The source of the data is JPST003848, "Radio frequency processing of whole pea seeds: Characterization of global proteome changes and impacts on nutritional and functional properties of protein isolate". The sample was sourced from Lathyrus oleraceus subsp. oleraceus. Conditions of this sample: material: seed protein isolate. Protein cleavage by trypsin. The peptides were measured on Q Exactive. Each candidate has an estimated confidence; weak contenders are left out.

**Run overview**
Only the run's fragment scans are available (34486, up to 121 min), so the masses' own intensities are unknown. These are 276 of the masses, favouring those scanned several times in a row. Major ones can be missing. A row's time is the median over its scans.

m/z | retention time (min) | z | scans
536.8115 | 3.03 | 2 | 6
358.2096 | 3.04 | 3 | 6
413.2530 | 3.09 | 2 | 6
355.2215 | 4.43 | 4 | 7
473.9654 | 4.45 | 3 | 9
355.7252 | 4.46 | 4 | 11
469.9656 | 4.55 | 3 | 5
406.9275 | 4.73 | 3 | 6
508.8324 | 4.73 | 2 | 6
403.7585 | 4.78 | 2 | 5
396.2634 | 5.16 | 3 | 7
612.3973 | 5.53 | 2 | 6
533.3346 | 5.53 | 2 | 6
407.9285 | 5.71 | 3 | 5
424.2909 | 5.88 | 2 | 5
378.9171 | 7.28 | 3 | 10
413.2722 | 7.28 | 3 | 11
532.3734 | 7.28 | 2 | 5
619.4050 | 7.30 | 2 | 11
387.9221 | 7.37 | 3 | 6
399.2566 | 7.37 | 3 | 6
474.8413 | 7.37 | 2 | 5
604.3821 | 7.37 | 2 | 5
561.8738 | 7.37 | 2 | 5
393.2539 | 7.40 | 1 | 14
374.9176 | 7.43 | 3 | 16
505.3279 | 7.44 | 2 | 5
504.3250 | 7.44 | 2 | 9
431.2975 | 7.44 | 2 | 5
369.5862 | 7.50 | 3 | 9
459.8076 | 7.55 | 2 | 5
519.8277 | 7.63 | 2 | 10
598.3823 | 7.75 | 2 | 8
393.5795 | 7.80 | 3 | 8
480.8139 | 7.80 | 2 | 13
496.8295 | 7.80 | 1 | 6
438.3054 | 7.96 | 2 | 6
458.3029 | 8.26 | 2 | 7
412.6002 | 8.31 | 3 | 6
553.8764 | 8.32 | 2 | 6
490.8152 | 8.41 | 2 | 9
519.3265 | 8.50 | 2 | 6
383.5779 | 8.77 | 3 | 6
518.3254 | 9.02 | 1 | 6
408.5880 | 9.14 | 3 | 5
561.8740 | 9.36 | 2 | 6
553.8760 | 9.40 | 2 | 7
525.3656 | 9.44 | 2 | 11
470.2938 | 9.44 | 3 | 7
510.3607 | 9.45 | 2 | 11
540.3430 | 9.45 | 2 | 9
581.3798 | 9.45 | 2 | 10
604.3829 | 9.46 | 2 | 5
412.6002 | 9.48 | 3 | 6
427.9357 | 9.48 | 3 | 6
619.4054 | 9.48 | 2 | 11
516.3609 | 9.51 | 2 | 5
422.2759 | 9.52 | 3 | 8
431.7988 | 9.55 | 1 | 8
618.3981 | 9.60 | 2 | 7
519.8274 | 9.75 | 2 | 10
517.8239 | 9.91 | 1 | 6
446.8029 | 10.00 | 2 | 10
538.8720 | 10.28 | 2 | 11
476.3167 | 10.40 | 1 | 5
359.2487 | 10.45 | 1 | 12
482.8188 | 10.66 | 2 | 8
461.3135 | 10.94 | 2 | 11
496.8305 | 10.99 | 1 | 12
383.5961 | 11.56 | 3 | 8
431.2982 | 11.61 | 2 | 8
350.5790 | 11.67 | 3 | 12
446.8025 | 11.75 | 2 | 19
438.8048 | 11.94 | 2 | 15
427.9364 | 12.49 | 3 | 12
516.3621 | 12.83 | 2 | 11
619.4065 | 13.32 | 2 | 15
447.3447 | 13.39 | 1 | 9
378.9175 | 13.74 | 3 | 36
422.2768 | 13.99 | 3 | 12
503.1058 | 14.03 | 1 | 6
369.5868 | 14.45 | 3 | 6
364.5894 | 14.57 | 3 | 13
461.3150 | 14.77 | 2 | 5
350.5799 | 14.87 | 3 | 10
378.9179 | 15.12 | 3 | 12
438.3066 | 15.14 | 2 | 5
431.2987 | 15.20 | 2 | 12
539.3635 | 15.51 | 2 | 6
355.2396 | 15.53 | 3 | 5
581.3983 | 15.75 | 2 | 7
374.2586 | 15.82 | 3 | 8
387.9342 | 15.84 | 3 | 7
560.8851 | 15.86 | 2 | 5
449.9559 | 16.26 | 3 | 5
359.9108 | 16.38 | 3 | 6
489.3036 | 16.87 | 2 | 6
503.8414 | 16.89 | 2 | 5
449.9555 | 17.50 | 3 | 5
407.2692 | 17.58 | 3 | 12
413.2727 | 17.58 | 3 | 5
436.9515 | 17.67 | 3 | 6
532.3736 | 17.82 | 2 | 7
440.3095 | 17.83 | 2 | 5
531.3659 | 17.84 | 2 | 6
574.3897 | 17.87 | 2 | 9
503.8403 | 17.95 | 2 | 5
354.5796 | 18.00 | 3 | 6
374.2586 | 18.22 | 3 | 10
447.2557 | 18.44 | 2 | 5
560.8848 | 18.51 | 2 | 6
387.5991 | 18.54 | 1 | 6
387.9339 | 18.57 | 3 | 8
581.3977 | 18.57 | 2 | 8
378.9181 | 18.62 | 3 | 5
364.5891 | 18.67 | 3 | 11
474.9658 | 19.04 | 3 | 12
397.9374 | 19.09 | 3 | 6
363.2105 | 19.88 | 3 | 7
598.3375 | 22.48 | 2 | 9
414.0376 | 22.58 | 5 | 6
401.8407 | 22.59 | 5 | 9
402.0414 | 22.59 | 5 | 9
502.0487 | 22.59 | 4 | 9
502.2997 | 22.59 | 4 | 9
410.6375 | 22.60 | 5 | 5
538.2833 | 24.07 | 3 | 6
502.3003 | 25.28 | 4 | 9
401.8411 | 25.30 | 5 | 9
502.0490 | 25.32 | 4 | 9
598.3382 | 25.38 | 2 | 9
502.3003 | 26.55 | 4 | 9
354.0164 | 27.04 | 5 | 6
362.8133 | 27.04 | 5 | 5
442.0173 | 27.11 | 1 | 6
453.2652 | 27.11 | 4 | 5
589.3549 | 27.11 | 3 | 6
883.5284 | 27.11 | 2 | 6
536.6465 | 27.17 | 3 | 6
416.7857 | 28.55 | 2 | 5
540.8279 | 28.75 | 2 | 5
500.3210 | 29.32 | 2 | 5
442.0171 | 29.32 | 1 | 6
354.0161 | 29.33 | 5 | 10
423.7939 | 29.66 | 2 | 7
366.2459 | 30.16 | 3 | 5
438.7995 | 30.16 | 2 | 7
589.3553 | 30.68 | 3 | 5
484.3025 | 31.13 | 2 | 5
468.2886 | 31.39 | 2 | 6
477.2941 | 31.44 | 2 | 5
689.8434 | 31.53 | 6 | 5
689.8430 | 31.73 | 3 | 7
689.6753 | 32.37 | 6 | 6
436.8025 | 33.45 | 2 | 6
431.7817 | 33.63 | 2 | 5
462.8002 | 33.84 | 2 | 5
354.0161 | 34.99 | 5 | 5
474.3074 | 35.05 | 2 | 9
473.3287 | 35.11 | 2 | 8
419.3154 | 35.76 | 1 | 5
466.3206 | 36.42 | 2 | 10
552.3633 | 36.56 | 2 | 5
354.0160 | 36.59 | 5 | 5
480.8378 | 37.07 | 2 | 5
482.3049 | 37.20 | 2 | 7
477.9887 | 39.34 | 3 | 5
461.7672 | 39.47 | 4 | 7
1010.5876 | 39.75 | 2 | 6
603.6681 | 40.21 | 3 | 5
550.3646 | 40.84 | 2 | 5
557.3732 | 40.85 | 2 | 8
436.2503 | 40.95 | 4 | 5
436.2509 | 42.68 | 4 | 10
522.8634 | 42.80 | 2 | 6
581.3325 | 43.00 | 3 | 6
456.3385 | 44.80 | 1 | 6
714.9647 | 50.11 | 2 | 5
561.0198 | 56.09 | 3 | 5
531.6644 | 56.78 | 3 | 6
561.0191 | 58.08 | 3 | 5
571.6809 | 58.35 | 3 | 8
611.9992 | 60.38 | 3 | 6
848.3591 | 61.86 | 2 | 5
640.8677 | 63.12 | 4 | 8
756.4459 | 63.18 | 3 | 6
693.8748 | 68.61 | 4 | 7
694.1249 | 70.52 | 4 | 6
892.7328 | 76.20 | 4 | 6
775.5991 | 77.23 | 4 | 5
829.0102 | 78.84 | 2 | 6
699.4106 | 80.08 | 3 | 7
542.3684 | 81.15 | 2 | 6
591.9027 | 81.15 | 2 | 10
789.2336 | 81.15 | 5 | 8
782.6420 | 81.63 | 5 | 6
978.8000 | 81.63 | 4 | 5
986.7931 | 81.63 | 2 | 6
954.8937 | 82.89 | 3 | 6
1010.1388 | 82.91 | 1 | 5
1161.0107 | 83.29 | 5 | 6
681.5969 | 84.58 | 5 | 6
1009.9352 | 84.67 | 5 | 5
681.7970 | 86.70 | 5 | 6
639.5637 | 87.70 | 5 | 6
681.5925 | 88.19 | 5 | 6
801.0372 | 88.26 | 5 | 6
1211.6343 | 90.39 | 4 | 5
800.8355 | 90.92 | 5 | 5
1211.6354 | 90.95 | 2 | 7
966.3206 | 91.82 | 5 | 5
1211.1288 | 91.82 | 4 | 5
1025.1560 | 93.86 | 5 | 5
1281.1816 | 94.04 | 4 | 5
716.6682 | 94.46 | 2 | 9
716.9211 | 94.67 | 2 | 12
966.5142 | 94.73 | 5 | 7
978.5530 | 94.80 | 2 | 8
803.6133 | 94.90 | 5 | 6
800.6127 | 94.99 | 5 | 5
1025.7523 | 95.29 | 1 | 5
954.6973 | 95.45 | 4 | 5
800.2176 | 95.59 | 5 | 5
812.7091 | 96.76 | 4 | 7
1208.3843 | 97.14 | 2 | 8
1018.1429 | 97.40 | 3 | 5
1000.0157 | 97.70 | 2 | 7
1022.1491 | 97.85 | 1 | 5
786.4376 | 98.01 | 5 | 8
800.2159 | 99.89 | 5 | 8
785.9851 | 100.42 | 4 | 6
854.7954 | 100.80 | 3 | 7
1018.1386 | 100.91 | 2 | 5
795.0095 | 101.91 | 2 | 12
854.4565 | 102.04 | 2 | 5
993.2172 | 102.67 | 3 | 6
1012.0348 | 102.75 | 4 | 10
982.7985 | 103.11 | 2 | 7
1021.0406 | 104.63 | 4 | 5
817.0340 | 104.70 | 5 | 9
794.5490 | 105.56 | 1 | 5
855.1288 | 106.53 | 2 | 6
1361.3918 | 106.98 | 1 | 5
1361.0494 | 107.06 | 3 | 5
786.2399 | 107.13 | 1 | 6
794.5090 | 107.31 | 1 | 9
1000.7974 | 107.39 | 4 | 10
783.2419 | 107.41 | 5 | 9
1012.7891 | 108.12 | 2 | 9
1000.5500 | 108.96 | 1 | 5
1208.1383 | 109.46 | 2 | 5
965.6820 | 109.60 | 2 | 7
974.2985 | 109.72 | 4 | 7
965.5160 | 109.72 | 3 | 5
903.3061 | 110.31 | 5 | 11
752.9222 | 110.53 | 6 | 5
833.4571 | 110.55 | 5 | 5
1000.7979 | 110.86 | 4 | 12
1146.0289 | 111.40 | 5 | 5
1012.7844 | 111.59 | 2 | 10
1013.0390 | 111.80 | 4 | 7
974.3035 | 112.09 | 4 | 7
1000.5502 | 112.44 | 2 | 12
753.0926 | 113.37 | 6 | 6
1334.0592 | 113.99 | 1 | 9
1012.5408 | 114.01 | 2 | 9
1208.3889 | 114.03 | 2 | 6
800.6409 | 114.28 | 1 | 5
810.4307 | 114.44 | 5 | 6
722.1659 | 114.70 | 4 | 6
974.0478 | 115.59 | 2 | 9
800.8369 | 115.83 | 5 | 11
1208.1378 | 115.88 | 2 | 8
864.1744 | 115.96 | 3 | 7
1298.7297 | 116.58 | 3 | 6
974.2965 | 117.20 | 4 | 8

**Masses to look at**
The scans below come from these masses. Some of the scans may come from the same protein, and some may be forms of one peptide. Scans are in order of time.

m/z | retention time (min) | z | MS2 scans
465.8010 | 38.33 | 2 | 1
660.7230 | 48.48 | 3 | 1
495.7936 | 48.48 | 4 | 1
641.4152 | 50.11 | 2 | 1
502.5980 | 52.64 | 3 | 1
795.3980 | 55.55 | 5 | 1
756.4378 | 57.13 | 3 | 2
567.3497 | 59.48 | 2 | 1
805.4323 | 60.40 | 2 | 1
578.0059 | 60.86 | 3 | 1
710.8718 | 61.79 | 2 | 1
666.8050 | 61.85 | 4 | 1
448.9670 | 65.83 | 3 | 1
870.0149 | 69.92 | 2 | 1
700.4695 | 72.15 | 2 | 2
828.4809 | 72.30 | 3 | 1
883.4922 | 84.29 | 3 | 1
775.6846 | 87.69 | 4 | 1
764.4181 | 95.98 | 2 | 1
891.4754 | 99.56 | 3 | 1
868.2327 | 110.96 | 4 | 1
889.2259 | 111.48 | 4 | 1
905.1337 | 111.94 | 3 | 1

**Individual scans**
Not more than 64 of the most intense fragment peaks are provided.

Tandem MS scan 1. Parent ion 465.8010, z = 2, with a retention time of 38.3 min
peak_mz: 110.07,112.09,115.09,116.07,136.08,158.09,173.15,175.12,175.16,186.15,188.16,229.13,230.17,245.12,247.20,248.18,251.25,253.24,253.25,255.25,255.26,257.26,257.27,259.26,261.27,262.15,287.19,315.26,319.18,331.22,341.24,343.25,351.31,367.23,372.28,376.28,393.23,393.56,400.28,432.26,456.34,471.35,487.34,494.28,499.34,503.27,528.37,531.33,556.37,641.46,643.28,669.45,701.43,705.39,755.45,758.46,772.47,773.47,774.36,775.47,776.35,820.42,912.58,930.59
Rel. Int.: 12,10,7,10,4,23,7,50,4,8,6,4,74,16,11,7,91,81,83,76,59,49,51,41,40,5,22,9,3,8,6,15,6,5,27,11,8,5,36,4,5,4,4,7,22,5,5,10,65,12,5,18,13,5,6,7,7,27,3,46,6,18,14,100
Call: [+229.1629]-GIVGLSR - almost certain, 99%
From: Peptidase A1 domain-containing protein (KIW84_014942, A0A9D5BPB2)
Peak identities:
  112.09 imm R-NH3
  158.09 y1-NH3
  175.12 y1
  230.17 cleaved tag
  245.12 y2-NH3
  262.15 y2
  287.19 b1
  372.28 a2
  400.28 b2
  432.26 y4
  471.35 a3
  499.34 b3
  528.37 a4
  531.33 y5
  556.37 b4
  641.46 a5
  669.45 b5
  930.59 precursor

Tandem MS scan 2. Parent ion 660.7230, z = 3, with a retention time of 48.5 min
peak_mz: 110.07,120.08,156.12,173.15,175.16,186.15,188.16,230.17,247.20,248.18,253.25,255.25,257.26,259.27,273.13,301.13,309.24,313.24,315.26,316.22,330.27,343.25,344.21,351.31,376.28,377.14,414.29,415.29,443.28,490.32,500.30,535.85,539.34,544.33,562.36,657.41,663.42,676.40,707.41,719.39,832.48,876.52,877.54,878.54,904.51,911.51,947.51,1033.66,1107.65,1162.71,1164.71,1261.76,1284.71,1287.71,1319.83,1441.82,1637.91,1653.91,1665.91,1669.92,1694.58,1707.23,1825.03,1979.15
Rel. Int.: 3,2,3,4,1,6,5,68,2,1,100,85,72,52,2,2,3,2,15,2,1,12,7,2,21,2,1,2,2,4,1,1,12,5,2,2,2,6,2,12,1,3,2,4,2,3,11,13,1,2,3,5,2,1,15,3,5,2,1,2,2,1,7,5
Call: [+229.1629]-LFGGDIDK[+229.1629]HYK[+229.1629] - almost certain, 98%
From: Bet v I/Major latex protein domain-containing protein (KIW84_044613, A0A9D5AQL9)
Peak identities:
  110.07 imm H
  120.08 imm F
  230.17 cleaved tag
  315.26 a1
  343.25 b1
  376.28 y1
  377.14 int FGGD
  490.32 b2
  539.34 y2
  676.40 y3
  719.39 b5
  832.48 b6
  947.51 b7
  1033.66 y4
  1261.76 y6
  1441.82 b9
  1637.91 y10

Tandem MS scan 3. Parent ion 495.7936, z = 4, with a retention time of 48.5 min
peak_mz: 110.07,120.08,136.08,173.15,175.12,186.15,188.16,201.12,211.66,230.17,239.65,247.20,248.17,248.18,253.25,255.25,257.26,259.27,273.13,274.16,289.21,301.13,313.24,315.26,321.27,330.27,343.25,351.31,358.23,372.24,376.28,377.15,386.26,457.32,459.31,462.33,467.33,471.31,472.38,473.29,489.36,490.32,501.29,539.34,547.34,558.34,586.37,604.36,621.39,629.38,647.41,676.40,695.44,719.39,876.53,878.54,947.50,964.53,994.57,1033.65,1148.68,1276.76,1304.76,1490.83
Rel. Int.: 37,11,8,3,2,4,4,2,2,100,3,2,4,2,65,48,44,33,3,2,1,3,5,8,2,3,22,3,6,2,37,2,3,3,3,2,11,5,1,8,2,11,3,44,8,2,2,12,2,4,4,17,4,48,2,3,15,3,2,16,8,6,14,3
Same neutral mass as scan 2, at another charge and at about the same time. Recurring here: that scan's b1, b2, b5, b7, y1, y2, y3 and y4.
Call: [+229.1629]-LFGGDIDK[+229.1629]HYK[+229.1629] - almost certain, 98%
From: Bet v I/Major latex protein domain-containing protein (KIW84_044613, A0A9D5AQL9)
Peak identities:
  110.07 imm H
  120.08 imm F
  136.08 imm Y
  230.17 cleaved tag
  273.13 int HY-CO
  301.13 int HY
  315.26 a1
  343.25 b1
  376.28 y1
  377.15 int FGGD
  462.33 a2
  473.29 int DK[+229.1629]
  490.32 b2
  539.34 y2
  547.34 b3
  586.37 int IDK[+229.1629]
  604.36 b4
  676.40 y3
  719.39 b5
  947.50 b7
  1033.65 y4
  1148.68 y5
  1276.76 a8
  1304.76 b8
  1490.83 y9

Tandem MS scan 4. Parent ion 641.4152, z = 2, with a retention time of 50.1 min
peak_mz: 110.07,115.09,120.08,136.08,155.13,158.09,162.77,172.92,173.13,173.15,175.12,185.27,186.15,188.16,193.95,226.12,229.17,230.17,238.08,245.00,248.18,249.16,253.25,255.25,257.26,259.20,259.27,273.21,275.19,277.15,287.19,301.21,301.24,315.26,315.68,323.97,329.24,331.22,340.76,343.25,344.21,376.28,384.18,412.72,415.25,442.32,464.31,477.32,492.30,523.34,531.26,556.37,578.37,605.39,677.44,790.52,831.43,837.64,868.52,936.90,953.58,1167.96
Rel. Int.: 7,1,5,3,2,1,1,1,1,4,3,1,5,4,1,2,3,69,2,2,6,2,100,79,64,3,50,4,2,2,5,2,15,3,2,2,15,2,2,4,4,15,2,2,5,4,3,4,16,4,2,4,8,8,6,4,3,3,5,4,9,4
Call: [+229.1629]-VYIVTTK[+229.1629] - almost certain, 99%
From: HAD-like domain-containing protein (KIW84_033594, A0A9D5B041)
Peak identities:
  136.08 imm Y
  230.17 cleaved tag
  301.24 a1
  329.24 b1
  376.28 y1
  464.31 a2
  477.32 y2
  492.30 b2
  578.37 y3
  605.39 b3
  677.44 y4
  790.52 y5
  953.58 y6

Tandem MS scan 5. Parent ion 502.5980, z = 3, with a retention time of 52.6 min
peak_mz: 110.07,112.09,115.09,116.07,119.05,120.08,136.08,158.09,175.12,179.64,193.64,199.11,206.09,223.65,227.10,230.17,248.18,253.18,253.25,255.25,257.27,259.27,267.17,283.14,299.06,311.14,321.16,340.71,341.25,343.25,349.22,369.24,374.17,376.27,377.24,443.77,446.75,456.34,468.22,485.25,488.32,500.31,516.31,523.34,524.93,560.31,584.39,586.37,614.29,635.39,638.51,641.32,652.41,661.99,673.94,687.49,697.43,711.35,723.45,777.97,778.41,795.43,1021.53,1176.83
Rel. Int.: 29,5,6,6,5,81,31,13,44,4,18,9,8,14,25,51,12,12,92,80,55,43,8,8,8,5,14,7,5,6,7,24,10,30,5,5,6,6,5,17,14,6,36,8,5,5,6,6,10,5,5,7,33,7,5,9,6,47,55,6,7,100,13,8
Call: [+229.1629]-RFFDPEFYR - almost certain, 99%
From: Proline iminopeptidase (KIW84_015630, A0A9D5H0P7)
Peak identities:
  112.09 imm R-NH3
  120.08 imm F
  136.08 imm Y
  158.09 y1-NH3
  175.12 y1
  193.64 b1²⁺
  199.11 int PE-CO
  227.10 int PE
  230.17 cleaved tag
  267.17 b2²⁺
  283.14 int FY-CO
  311.14 int FY
  321.16 y2-NH3
  340.71 b3²⁺
  374.17 y8³⁺
  446.75 b5²⁺
  468.22 y3-NH3
  485.25 y3
  516.31 b2-NH3
  614.29 y4
  652.41 a3
  711.35 y5
  778.41 b4-NH3
  795.43 b4
  1021.53 b6

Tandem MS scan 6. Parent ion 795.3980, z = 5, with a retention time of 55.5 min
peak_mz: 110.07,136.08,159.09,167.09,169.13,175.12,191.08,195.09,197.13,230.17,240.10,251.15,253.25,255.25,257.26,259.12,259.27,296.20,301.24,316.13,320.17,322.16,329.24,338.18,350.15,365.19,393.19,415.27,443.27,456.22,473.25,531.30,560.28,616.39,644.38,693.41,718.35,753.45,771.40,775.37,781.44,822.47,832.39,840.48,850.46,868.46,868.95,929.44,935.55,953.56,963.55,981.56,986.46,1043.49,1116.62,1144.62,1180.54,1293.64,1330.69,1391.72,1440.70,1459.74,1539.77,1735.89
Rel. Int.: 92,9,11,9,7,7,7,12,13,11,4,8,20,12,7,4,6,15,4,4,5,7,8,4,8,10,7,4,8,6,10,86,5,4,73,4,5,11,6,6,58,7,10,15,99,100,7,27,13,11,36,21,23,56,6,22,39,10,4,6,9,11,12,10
Call: [+229.1629]-VSDLHSIYWEQSGNPTGHPVVFLHGGPGGGTSPSNR - almost certain, 99%
From: Proline iminopeptidase (KIW84_015630, A0A9D5H0P7)
Peak identities:
  110.07 imm H
  136.08 imm Y
  159.09 imm W
  167.09 int GH-CO
  169.13 int PV-CO
  175.12 y1
  195.09 int GH
  197.13 int PV
  230.17 cleaved tag
  251.15 int LH
  296.20 int PVV
  301.24 a1
  316.13 int WE
  320.17 int LHS-H2O
  322.16 int YW-CO
  329.24 b1
  338.18 int LHS
  350.15 int YW
  365.19 int LHGG
  393.19 int PTGH
  443.27 int PVVF
  456.22 y4-NH3
  473.25 y4
  531.30 b3
  560.28 y5
  616.39 a4
  644.38 b4
  693.41 int PVVFLH
  718.35 y7
  753.45 a5
  775.37 y8
  781.44 b5
  832.39 y9
  850.46 b6-H2O
  929.44 y10
  953.56 a7
  963.55 b7-H2O
  981.56 b7
  986.46 y11
  1043.49 y12
  1116.62 a8
  1144.62 b8
  1180.54 y13
  1293.64 y14
  1330.69 b9
  1440.70 y15
  1459.74 b10
  1539.77 y16
  1735.89 y18

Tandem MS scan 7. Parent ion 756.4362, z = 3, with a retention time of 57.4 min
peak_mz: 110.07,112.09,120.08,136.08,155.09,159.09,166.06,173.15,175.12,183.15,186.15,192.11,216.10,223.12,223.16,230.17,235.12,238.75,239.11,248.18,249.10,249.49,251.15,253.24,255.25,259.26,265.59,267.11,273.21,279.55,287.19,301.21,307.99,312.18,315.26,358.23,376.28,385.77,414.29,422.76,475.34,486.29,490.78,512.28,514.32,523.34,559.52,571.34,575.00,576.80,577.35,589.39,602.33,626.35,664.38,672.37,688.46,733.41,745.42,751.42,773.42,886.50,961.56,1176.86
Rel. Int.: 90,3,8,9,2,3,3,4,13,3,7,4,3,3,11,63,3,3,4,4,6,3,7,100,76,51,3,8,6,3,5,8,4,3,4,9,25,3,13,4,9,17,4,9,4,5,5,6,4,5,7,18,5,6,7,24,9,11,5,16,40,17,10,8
Call: [+229.1629]-GAQWTIHETNLVVNVK[+229.1629] - almost certain, 99%
From: Peptidase A1 domain-containing protein (KIW84_014942, A0A9D5BPB2)
Peak identities:
  110.07 imm H
  159.09 imm W
  230.17 cleaved tag
  287.19 b1
  358.23 b2
  376.28 y1
  475.34 y2
  486.29 b3
  512.28 b7²⁺
  576.80 b8²⁺
  589.39 y3
  672.37 b4
  688.46 y4
  745.42 a5
  773.42 b5
  886.50 b6

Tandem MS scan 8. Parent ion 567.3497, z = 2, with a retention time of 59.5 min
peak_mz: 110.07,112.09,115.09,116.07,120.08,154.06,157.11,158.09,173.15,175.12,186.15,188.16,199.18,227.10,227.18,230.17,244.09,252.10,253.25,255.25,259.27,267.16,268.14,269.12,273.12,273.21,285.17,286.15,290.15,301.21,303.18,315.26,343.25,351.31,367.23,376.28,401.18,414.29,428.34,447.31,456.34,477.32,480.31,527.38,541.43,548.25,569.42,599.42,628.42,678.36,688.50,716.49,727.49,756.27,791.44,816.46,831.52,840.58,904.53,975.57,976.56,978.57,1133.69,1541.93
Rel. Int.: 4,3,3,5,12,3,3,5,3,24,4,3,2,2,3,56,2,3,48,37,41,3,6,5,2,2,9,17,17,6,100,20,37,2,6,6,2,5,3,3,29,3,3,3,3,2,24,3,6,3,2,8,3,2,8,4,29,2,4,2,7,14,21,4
Call: [+229.1629]-IILFDQR - almost certain, 99%
From: Proline iminopeptidase (KIW84_015630, A0A9D5H0P7)
Peak identities:
  112.09 imm R-NH3
  120.08 imm F
  157.11 y1-H2O
  158.09 y1-NH3
  175.12 y1
  199.18 int IL-CO
  227.18 int IL
  230.17 cleaved tag
  244.09 int DQ
  285.17 y2-H2O
  286.15 y2-NH3
  303.18 y2
  315.26 a1
  343.25 b1
  401.18 y3-NH3
  428.34 a2
  456.34 b2
  541.43 a3
  548.25 y4-NH3
  569.42 b3
  678.36 y5
  688.50 a4
  716.49 b4
  791.44 y6
  831.52 b5
  1133.69 precursor

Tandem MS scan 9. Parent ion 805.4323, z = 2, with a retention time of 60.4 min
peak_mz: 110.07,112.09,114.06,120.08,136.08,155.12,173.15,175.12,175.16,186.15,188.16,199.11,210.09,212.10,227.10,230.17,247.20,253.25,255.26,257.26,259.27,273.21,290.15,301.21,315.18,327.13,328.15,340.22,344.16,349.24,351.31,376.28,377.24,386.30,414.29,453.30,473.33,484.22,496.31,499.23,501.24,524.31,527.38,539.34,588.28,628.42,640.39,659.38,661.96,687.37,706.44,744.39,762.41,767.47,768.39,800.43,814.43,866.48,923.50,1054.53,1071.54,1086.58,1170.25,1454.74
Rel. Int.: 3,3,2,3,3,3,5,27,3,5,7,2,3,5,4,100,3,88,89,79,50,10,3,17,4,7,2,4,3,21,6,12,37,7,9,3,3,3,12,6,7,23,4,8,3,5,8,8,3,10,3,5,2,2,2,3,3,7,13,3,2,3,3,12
Call: [+229.1629]-FFYGPETYK[+229.1629] - highly likely, 90%
From: Phosphoribulokinase (KIW84_024088, A0A9D4YIG8)
Peak identities:
  120.08 imm F
  136.08 imm Y
  230.17 cleaved tag
  328.15 int PET
  349.24 a1
  376.28 y1
  377.24 b1
  496.31 a2
  524.31 b2
  539.34 y2
  640.39 y3
  659.38 a3
  687.37 b3
  744.39 b4
  866.48 y5
  923.50 y6
  1071.54 b7
  1086.58 y7

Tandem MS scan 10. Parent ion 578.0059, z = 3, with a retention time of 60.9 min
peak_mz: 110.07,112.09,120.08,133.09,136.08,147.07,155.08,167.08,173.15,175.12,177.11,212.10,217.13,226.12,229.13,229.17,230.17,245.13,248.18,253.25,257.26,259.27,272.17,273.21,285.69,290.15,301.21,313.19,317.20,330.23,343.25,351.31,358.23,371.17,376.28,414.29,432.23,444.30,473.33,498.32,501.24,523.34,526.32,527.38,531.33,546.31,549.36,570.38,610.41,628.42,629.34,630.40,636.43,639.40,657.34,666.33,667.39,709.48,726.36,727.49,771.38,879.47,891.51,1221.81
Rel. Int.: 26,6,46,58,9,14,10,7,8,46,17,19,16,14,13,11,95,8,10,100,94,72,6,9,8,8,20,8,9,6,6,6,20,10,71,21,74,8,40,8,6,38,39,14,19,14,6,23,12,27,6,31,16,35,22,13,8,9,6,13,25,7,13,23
Call: [+229.1629]-LTSVFGGAAEPPK[+229.1629] - almost certain, 99%
From: Phosphoribulokinase (KIW84_024088, A0A9D4YIG8)
Peak identities:
  120.08 imm F
  230.17 cleaved tag
  285.69 y3²⁺
  343.25 b1
  376.28 y1
  444.30 b2
  473.33 y2
  531.33 b3
  570.38 y3
  630.40 b4
  891.51 b7

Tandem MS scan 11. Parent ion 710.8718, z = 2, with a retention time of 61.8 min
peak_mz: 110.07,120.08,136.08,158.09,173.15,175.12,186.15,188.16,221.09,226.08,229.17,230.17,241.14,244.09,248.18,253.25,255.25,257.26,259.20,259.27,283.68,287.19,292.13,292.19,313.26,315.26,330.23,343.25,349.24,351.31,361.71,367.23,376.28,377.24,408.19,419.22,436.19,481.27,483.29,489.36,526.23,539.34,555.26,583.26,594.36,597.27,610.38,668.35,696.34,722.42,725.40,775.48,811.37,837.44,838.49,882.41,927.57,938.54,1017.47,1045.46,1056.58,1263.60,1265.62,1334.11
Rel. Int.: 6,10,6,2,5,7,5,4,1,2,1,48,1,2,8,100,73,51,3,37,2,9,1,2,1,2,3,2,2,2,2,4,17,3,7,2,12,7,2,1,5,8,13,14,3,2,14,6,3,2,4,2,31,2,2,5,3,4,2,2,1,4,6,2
Call: [+229.1629]-GC[+45.9877]FIDAYK[+229.1629] - highly likely, 90%
From: Proline iminopeptidase (KIW84_015630, A0A9D5H0P7)
Peak identities:
  120.08 imm F
  136.08 imm Y
  230.17 cleaved tag
  259.20 a1
  287.19 b1
  376.28 y1
  408.19 a2
  436.19 b2
  539.34 y2
  555.26 a3
  583.26 b3
  610.38 y3
  668.35 a4
  696.34 b4
  725.40 y4
  811.37 b5
  838.49 y5
  882.41 b6
  1017.47 a7
  1045.46 b7

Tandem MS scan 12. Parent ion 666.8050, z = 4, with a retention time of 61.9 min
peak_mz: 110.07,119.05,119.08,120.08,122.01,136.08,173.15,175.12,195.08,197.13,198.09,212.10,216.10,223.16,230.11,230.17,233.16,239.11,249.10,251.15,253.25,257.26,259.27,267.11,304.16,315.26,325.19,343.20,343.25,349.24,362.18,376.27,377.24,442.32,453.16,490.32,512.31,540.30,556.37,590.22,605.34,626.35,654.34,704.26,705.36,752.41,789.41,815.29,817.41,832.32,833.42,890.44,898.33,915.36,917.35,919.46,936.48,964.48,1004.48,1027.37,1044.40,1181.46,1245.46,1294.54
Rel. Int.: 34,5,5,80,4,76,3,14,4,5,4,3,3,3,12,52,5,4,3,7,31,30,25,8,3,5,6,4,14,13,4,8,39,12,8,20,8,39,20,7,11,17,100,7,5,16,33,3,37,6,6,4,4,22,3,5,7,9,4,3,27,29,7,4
Call: [+229.1629]-FYNYFLTQLHEM[+15.9949]QNHC[+45.9877]ER - highly likely, 90%
From: Bet v I/Major latex protein domain-containing protein (KIW84_044613, A0A9D5AQL9)
Peak identities:
  110.07 imm H
  120.08 imm F
  136.08 imm Y
  175.12 y1
  212.10 int TQ-H2O
  223.16 int LH-CO
  230.11 int TQ
  230.17 cleaved tag
  239.11 int HE-CO
  249.10 int HE-H2O
  251.15 int LH
  267.11 int HE
  304.16 y2
  325.19 int LTQ-H2O
  343.20 int LTQ
  349.24 a1
  377.24 b1
  453.16 y3
  512.31 a2
  540.30 b2
  590.22 y4
  626.35 a3
  654.34 b3
  704.26 y5
  789.41 a4
  815.29 y6-NH3
  817.41 b4
  832.32 y6
  915.36 y7-CH4SO
  936.48 a5
  964.48 b5
  1044.40 y8-CH4SO
  1181.46 y9-CH4SO
  1245.46 y9
  1294.54 y10-CH4SO

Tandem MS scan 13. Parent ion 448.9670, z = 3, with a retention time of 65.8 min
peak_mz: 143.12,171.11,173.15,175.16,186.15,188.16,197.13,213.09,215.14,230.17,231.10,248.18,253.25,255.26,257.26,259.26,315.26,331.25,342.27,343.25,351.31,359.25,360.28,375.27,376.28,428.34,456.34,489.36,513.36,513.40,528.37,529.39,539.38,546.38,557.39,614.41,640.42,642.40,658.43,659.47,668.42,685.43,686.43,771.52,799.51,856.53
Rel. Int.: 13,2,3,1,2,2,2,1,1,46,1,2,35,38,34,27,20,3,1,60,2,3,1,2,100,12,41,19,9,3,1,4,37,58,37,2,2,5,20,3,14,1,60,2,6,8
Call: [+229.1629]-LITELGIK[+229.1629] - almost certain, 98%
From: Bet v I/Major latex protein domain-containing protein (KIW84_044613, A0A9D5AQL9)
Peak identities:
  143.12 int LG-CO
  171.11 int LG
  197.13 int IT-H2O
  213.09 int TE-H2O
  215.14 int IT
  230.17 cleaved tag
  231.10 int TE
  315.26 a1
  343.25 b1
  359.25 y1-NH3
  376.28 y1
  428.34 a2
  456.34 b2
  489.36 y2
  528.37 y3-H2O
  529.39 a3
  539.38 b3-H2O
  546.38 y3
  557.39 b3
  658.43 a4
  659.47 y4
  668.42 b4-H2O
  686.43 b4
  771.52 a5
  799.51 b5
  856.53 b6

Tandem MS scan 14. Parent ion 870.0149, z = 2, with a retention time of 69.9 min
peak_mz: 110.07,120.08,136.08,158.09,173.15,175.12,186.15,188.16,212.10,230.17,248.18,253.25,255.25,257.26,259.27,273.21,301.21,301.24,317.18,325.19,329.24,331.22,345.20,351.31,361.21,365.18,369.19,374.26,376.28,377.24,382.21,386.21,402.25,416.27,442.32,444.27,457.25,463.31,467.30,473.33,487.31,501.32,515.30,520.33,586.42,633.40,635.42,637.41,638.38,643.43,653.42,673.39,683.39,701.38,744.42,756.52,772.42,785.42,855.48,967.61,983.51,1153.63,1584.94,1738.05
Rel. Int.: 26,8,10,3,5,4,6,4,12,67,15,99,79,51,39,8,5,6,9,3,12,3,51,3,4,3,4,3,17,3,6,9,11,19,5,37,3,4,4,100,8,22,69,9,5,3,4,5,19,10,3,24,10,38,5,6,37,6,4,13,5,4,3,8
Call: [+229.1629]-DVAWAPNLGLPK[+229.1629] - almost certain, 99%
From: Protein transport protein S13 B (KIW84_020346, A0A9D5B7R5)
Peak identities:
  230.17 cleaved tag
  325.19 int PNL
  345.20 b1
  376.28 y1
  382.21 int PNLG
  416.27 a2
  444.27 b2
  473.33 y2
  487.31 a3
  515.30 b3
  586.42 y3
  643.43 y4
  673.39 a4
  701.38 b4
  744.42 a5
  756.52 y5
  772.42 b5
  967.61 y7
  983.51 b7
  1153.63 b9

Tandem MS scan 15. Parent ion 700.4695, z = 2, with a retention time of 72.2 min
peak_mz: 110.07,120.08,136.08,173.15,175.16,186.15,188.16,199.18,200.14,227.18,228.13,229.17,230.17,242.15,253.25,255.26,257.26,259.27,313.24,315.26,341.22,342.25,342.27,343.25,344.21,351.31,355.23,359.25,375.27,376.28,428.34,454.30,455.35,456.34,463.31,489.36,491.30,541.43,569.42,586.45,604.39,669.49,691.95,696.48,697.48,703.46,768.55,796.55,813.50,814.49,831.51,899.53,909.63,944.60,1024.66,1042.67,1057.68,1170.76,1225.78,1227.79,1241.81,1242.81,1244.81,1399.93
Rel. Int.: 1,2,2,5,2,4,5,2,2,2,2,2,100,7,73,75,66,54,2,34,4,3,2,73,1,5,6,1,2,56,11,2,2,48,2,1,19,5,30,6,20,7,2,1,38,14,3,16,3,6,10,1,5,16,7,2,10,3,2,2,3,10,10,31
Call: [+229.1629]-LILQVIDK[+229.1629] - almost certain, 99%
From: Bet v I/Major latex protein domain-containing protein (KIW84_044613, A0A9D5AQL9)
Peak identities:
  199.18 int IL-CO
  200.14 int QV-CO
  227.18 int IL
  228.13 int QV
  230.17 cleaved tag
  242.15 int LQ
  315.26 a1
  341.22 int LQV
  343.25 b1
  355.23 int ILQ
  359.25 y1-NH3
  376.28 y1
  428.34 a2
  454.30 int ILQV
  456.34 b2
  491.30 y2
  541.43 a3
  569.42 b3
  604.39 y3
  669.49 a4
  691.95 precursor-NH3²⁺
  697.48 b4
  703.46 y4
  768.55 a5
  796.55 b5
  813.50 y5-H2O
  814.49 y5-NH3
  831.51 y5
  909.63 b6
  944.60 y6
  1024.66 b7
  1057.68 y7
  1399.93 precursor

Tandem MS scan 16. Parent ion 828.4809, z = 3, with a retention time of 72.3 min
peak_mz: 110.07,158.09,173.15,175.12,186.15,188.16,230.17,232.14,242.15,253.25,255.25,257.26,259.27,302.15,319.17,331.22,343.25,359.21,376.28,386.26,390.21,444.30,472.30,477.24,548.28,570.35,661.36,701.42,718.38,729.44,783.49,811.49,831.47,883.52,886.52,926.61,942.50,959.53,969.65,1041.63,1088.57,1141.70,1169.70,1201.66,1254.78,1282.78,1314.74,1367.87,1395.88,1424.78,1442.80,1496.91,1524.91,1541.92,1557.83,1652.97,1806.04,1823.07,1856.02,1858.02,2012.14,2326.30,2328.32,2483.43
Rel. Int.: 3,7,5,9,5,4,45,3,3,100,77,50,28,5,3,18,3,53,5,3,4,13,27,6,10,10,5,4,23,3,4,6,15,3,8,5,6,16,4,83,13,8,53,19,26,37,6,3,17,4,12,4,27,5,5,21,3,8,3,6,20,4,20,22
Call: [+229.1629]-EIPK[+229.1629]DQILEQLGLASASGR - almost certain, 99%
From: Protein transport protein SEC23 (KIW84_052933, A0A9D4WRD7)
Peak identities:
  158.09 y1-NH3
  175.12 y1
  230.17 cleaved tag
  232.14 y2
  242.15 int QI
  302.15 y3-NH3
  319.17 y3
  331.22 a1
  359.21 b1
  390.21 y4
  444.30 a2
  472.30 b2
  477.24 y5
  548.28 y6
  570.35 int PK[+229.1629]D
  661.36 y7
  718.38 y8
  811.49 int PK[+229.1629]DQI
  831.47 y9
  926.61 b4
  942.50 y10-NH3
  959.53 y10
  1041.63 b5
  1088.57 y11
  1141.70 a6
  1169.70 b6
  1201.66 y12
  1254.78 a7
  1282.78 b7
  1314.74 y13
  1424.78 y14-H2O
  1442.80 y14
  1496.91 a9
  1524.91 b9
  1557.83 y15
  1652.97 b10
  1806.04 b12-NH3
  1823.07 b12
  2012.14 y17
  2483.43 precursor

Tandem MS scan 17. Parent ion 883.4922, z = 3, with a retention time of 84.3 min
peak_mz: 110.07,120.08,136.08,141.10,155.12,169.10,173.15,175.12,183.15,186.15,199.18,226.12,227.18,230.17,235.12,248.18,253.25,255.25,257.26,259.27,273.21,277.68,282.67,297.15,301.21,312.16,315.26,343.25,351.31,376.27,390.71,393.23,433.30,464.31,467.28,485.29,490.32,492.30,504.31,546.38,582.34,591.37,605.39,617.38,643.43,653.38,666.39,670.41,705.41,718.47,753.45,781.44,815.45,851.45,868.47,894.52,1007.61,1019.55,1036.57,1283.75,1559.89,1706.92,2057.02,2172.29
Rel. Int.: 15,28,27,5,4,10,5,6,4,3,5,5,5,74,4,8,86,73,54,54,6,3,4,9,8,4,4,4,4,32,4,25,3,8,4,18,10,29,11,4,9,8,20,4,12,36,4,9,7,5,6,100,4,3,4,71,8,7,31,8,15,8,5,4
Call: [+229.1629]-APSPAQLILESYIPAYNTNK[+229.1629] - almost certain, 99%
From: Mitochondrial import inner membrane translocase subunit Tim21 (KIW84_063505, A0A9D4W7V0)
Peak identities:
  136.08 imm Y
  230.17 cleaved tag
  273.21 a1
  297.15 int PAQ
  301.21 b1
  376.27 y1
  467.28 b3-H2O
  485.29 b3
  490.32 y2
  582.34 b4
  591.37 y3
  653.38 b5
  705.41 y4
  753.45 a6
  781.44 b6
  851.45 y5-NH3
  868.47 y5
  894.52 b7
  1007.61 b8
  1036.57 y7

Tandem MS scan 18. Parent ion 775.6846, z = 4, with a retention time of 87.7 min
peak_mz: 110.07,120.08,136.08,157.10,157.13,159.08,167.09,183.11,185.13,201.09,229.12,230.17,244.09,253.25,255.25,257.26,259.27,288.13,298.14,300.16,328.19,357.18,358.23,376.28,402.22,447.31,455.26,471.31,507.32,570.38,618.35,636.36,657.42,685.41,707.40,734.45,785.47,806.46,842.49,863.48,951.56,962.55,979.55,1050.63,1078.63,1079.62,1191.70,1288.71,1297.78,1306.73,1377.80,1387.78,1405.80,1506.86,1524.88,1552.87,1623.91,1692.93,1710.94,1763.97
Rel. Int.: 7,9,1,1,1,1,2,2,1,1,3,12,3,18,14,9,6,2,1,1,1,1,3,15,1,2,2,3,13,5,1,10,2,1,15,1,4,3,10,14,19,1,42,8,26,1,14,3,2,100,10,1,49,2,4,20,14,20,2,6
Call: [+229.1629]-QLVSQGHVLDVFASALDQVGVAEMK[+229.1629] - highly likely, 90%
From: Protein transport protein SEC23 (KIW84_052933, A0A9D4WRD7)
Peak identities:
  110.07 imm H
  120.08 imm F
  157.10 int VG
  157.13 int AL-CO
  159.08 int AS
  185.13 int AL
  201.09 int AE
  229.12 int LD
  230.17 cleaved tag
  244.09 int DQ
  300.16 int ALD
  328.19 int VLD
  357.18 int LDQ
  358.23 b1
  376.28 y1
  471.31 b2
  507.32 y2
  570.38 b3
  618.35 y3-H2O
  636.36 y3
  657.42 b4
  707.40 y4
  785.47 b5
  806.46 y5
  842.49 b6
  863.48 y6
  951.56 a7
  962.55 y7
  979.55 b7
  1191.70 b9
  1306.73 b10
  1377.80 a11
  1387.78 b11-H2O
  1405.80 b11
  1524.88 a12
  1552.87 b12
  1623.91 b13
  1692.93 b14-H2O
  1710.94 b14
  1763.97 b15-H2O

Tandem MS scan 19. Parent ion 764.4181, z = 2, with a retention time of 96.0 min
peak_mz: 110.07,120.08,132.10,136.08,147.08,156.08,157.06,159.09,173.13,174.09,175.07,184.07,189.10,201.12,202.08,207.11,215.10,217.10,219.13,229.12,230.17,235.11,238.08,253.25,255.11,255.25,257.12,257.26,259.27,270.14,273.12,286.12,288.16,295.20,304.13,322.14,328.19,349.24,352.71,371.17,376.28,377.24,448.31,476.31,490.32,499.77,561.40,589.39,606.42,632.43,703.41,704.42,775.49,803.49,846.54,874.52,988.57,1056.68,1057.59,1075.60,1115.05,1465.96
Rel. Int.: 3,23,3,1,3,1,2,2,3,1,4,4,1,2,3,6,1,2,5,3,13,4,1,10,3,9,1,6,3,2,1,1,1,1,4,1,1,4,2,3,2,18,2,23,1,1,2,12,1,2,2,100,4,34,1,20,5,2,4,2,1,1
Call: [+229.1629]-FVIDVANSFSSL - almost certain, 99%
From: Cinnamoyl-Coa reductase (KIW84_071326, A0A9D4VK91)
Peak identities:
  120.08 imm F
  132.10 y1
  147.08 int SS-CO
  157.06 int SS-H2O
  174.09 int NS-CO
  175.07 int SS
  184.07 int NS-H2O
  201.12 y2-H2O
  202.08 int NS
  207.11 int SF-CO
  215.10 int DV
  217.10 int SF-H2O
  219.13 y2
  229.12 int ID
  230.17 cleaved tag
  235.11 int SF
  255.11 int ANS-H2O
  273.12 int ANS
  288.16 y3-H2O
  304.13 int SFS-H2O
  322.14 int SFS
  328.19 int VID
  349.24 a1
  377.24 b1
  448.31 a2
  476.31 b2
  561.40 a3
  589.39 b3
  704.42 b4
  775.49 a5
  803.49 b5
  874.52 b6
  988.57 b7
  1057.59 b8-H2O
  1075.60 b8

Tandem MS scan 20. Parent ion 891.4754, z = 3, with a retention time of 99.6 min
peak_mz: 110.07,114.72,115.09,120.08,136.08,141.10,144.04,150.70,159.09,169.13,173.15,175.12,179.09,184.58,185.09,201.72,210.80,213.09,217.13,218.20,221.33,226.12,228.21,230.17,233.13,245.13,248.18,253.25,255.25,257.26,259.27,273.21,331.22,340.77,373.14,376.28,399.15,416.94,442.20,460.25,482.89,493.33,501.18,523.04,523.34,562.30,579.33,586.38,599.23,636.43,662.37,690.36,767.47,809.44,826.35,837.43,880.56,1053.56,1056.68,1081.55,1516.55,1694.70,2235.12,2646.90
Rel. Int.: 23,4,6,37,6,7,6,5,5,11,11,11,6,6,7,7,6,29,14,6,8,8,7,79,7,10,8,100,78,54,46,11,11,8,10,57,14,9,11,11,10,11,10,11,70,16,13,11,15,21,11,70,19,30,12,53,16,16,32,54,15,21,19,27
Call: [+229.1629]-TSGSQFPFPDEGAELLMLFK[+229.1629] - almost certain, 99%
From: Long-chain-alcohol oxidase (KIW84_031998, A0A9D4XWW0)
Peak identities:
  120.08 imm F
  230.17 cleaved tag
  331.22 b1
  373.14 int DEGA
  376.28 y1
  399.15 int PDEG
  523.34 y2
  562.30 b4
  599.23 int PDEGAE
  636.43 y3
  662.37 a5
  690.36 b5
  767.47 y4
  809.44 a6
  837.43 b6
  880.56 y5
  1053.56 a8
  1081.55 b8

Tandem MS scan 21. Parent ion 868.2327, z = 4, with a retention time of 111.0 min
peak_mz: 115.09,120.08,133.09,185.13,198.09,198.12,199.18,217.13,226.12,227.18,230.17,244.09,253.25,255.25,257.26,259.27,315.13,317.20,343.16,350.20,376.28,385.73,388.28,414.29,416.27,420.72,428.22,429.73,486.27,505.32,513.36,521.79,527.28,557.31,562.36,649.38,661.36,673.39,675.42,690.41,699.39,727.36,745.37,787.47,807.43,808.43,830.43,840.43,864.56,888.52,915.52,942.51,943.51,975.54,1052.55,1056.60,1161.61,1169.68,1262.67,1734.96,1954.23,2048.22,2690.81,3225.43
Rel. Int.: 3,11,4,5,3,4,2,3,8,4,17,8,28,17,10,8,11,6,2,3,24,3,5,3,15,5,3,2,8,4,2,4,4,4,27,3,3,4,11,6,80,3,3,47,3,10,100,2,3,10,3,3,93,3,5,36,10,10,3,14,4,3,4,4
Call: [+229.1629]-SVPADMLILAGSAIVNEAILTGESTPQWK[+229.1629] - almost certain, 99%
From: Manganese-transporting ATPase pdr2 (KIW84_051840, A0A9D5AGJ7)
Peak identities:
  185.13 int LA
  199.18 int LI-CO
  226.12 int PQ
  227.18 int LI
  230.17 cleaved tag
  244.09 int NE
  315.13 int NEA
  317.20 b1
  343.16 int VNE
  376.28 y1
  385.73 y4-NH3²⁺
  388.28 a2
  416.27 b2
  428.22 int NEAI
  562.36 y2
  673.39 y3-NH3
  690.41 y3
  699.39 b5
  787.47 y4
  830.43 b6
  888.52 y5
  915.52 a7
  942.51 y15-H2O²⁺
  943.51 b7
  975.54 y6
  1056.60 b8
  1161.61 y8
  1169.68 b9
  1262.67 y9

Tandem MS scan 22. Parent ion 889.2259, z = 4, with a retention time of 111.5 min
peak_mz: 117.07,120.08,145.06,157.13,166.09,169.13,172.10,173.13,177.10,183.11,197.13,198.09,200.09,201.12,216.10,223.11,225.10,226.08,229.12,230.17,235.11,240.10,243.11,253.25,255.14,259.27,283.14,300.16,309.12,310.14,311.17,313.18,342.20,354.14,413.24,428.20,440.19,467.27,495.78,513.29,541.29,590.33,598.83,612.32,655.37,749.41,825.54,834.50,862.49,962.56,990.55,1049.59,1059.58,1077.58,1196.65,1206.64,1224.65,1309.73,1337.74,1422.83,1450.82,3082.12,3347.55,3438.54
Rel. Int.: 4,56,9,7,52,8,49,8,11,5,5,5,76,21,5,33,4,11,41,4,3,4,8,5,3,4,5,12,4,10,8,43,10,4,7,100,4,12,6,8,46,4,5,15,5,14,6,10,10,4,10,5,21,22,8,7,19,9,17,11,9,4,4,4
Call: unassigned

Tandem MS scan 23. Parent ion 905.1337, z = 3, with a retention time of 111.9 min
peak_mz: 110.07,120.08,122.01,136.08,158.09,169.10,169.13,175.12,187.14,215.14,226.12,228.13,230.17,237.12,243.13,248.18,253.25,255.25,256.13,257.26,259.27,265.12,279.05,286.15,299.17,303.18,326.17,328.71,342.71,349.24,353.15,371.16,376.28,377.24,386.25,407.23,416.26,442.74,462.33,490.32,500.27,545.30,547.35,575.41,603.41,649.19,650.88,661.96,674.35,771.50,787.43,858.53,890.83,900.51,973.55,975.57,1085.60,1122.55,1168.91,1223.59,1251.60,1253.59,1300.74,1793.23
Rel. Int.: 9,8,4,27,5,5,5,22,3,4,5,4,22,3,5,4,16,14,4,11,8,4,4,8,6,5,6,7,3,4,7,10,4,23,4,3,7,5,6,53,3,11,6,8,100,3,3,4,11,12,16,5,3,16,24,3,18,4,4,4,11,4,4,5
Call: [+229.1629]-FLLPASDC[+45.9877]EYTLNALLEELQR - highly likely, 90%
From: Protein transport protein SEC23 (KIW84_052933, A0A9D4WRD7)
Peak identities:
  120.08 imm F
  136.08 imm Y
  158.09 y1-NH3
  169.10 int PA
  175.12 y1
  187.14 int TL-CO
  215.14 int TL
  228.13 int LN
  230.17 cleaved tag
  237.12 int YT-CO
  243.13 int LE
  256.13 int PAS
  265.12 int YT
  279.05 int C[+45.9877]E
  286.15 y2-NH3
  299.17 int LNA
  303.18 y2
  349.24 a1
  371.16 int PASD
  377.24 b1
  416.26 y3
  462.33 a2
  490.32 b2
  545.30 y4
  575.41 a3
  603.41 b3
  649.19 int PASDC[+45.9877]E
  674.35 y5
  771.50 b5
  787.43 y6
  858.53 b6
  900.51 y7
  973.55 b7
  1085.60 y9
  1122.55 b8
  1251.60 b9

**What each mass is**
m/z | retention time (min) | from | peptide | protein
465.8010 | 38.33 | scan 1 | [+229.1629]-GIVGLSR | Peptidase A1 domain-containing protein (A0A9D5BPB2)
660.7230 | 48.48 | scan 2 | [+229.1629]-LFGGDIDK[+229.1629]HYK[+229.1629] | Bet v I/Major latex protein domain-containing protein (A0A9D5AQL9)
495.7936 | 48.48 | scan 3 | [+229.1629]-LFGGDIDK[+229.1629]HYK[+229.1629] | Bet v I/Major latex protein domain-containing protein (A0A9D5AQL9)
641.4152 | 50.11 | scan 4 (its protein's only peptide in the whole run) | [+229.1629]-VYIVTTK[+229.1629] | HAD-like domain-containing protein (A0A9D5B041) (rests on one peptide)
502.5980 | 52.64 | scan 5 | [+229.1629]-RFFDPEFYR | Proline iminopeptidase (A0A9D5H0P7)
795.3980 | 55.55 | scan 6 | [+229.1629]-VSDLHSIYWEQSGNPTGHPVVFLHGGPGGGTSPSNR | Proline iminopeptidase (A0A9D5H0P7)
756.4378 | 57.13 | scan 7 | [+229.1629]-GAQWTIHETNLVVNVK[+229.1629] | Peptidase A1 domain-containing protein (A0A9D5BPB2)
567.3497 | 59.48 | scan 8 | [+229.1629]-IILFDQR | Proline iminopeptidase (A0A9D5H0P7)
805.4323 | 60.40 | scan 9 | [+229.1629]-FFYGPETYK[+229.1629] | Phosphoribulokinase (A0A9D4YIG8)
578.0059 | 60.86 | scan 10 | [+229.1629]-LTSVFGGAAEPPK[+229.1629] | Phosphoribulokinase (A0A9D4YIG8)
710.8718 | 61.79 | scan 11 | [+229.1629]-GC[+45.9877]FIDAYK[+229.1629] | Proline iminopeptidase (A0A9D5H0P7)
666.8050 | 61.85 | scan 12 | [+229.1629]-FYNYFLTQLHEM[+15.9949]QNHC[+45.9877]ER | Bet v I/Major latex protein domain-containing protein (A0A9D5AQL9)
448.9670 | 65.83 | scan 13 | [+229.1629]-LITELGIK[+229.1629] | Bet v I/Major latex protein domain-containing protein (A0A9D5AQL9)
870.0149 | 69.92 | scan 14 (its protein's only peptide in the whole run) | [+229.1629]-DVAWAPNLGLPK[+229.1629] | Protein transport protein S13 B (A0A9D5B7R5) (rests on one peptide)
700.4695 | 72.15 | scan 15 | [+229.1629]-LILQVIDK[+229.1629] | Bet v I/Major latex protein domain-containing protein (A0A9D5AQL9)
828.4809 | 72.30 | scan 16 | [+229.1629]-EIPK[+229.1629]DQILEQLGLASASGR | Protein transport protein SEC23 (A0A9D4WRD7)
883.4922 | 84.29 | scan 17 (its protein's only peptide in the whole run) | [+229.1629]-APSPAQLILESYIPAYNTNK[+229.1629] | Mitochondrial import inner membrane translocase subunit Tim21 (A0A9D4W7V0) (rests on one peptide)
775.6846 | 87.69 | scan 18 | [+229.1629]-QLVSQGHVLDVFASALDQVGVAEMK[+229.1629] | Protein transport protein SEC23 (A0A9D4WRD7)
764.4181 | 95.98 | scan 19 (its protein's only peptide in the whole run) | [+229.1629]-FVIDVANSFSSL | Cinnamoyl-Coa reductase (A0A9D4VK91) (rests on one peptide)
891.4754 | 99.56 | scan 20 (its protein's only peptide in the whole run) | [+229.1629]-TSGSQFPFPDEGAELLMLFK[+229.1629] | Long-chain-alcohol oxidase (A0A9D4XWW0) (rests on one peptide)
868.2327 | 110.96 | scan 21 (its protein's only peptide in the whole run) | [+229.1629]-SVPADMLILAGSAIVNEAILTGESTPQWK[+229.1629] | Manganese-transporting ATPase pdr2 (A0A9D5AGJ7) (rests on one peptide)
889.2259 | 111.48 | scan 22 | unassigned | -
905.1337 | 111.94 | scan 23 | [+229.1629]-FLLPASDC[+45.9877]EYTLNALLEELQR | Protein transport protein SEC23 (A0A9D4WRD7)

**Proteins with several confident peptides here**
- Scans 1 and 7: 2 peptides of Peptidase A1 domain-containing protein (KIW84_014942, A0A9D5BPB2). These scans cover residues 175-181 and 346-361 of its 420 residues.
- Scans 2, 3, 12, 13 and 15: 4 peptides of Bet v I/Major latex protein domain-containing protein (KIW84_044613, A0A9D5AQL9). These scans cover residues 39-46, 52-69, 119-129 and 133-140 of its 190 residues.
- Scans 5, 6, 8 and 11: 4 peptides of Proline iminopeptidase (KIW84_015630, A0A9D5H0P7). These scans cover residues 92-143 and 246-253 of its 395 residues.
- Scans 9 and 10: 2 peptides of Phosphoribulokinase (KIW84_024088, A0A9D4YIG8). These scans cover residues 84-96 and 316-324 of its 410 residues.
- Scans 16, 18 and 23: 3 peptides of Protein transport protein SEC23 (KIW84_052933, A0A9D4WRD7). These scans cover residues 193-211, 227-247 and 335-359 of its 761 residues.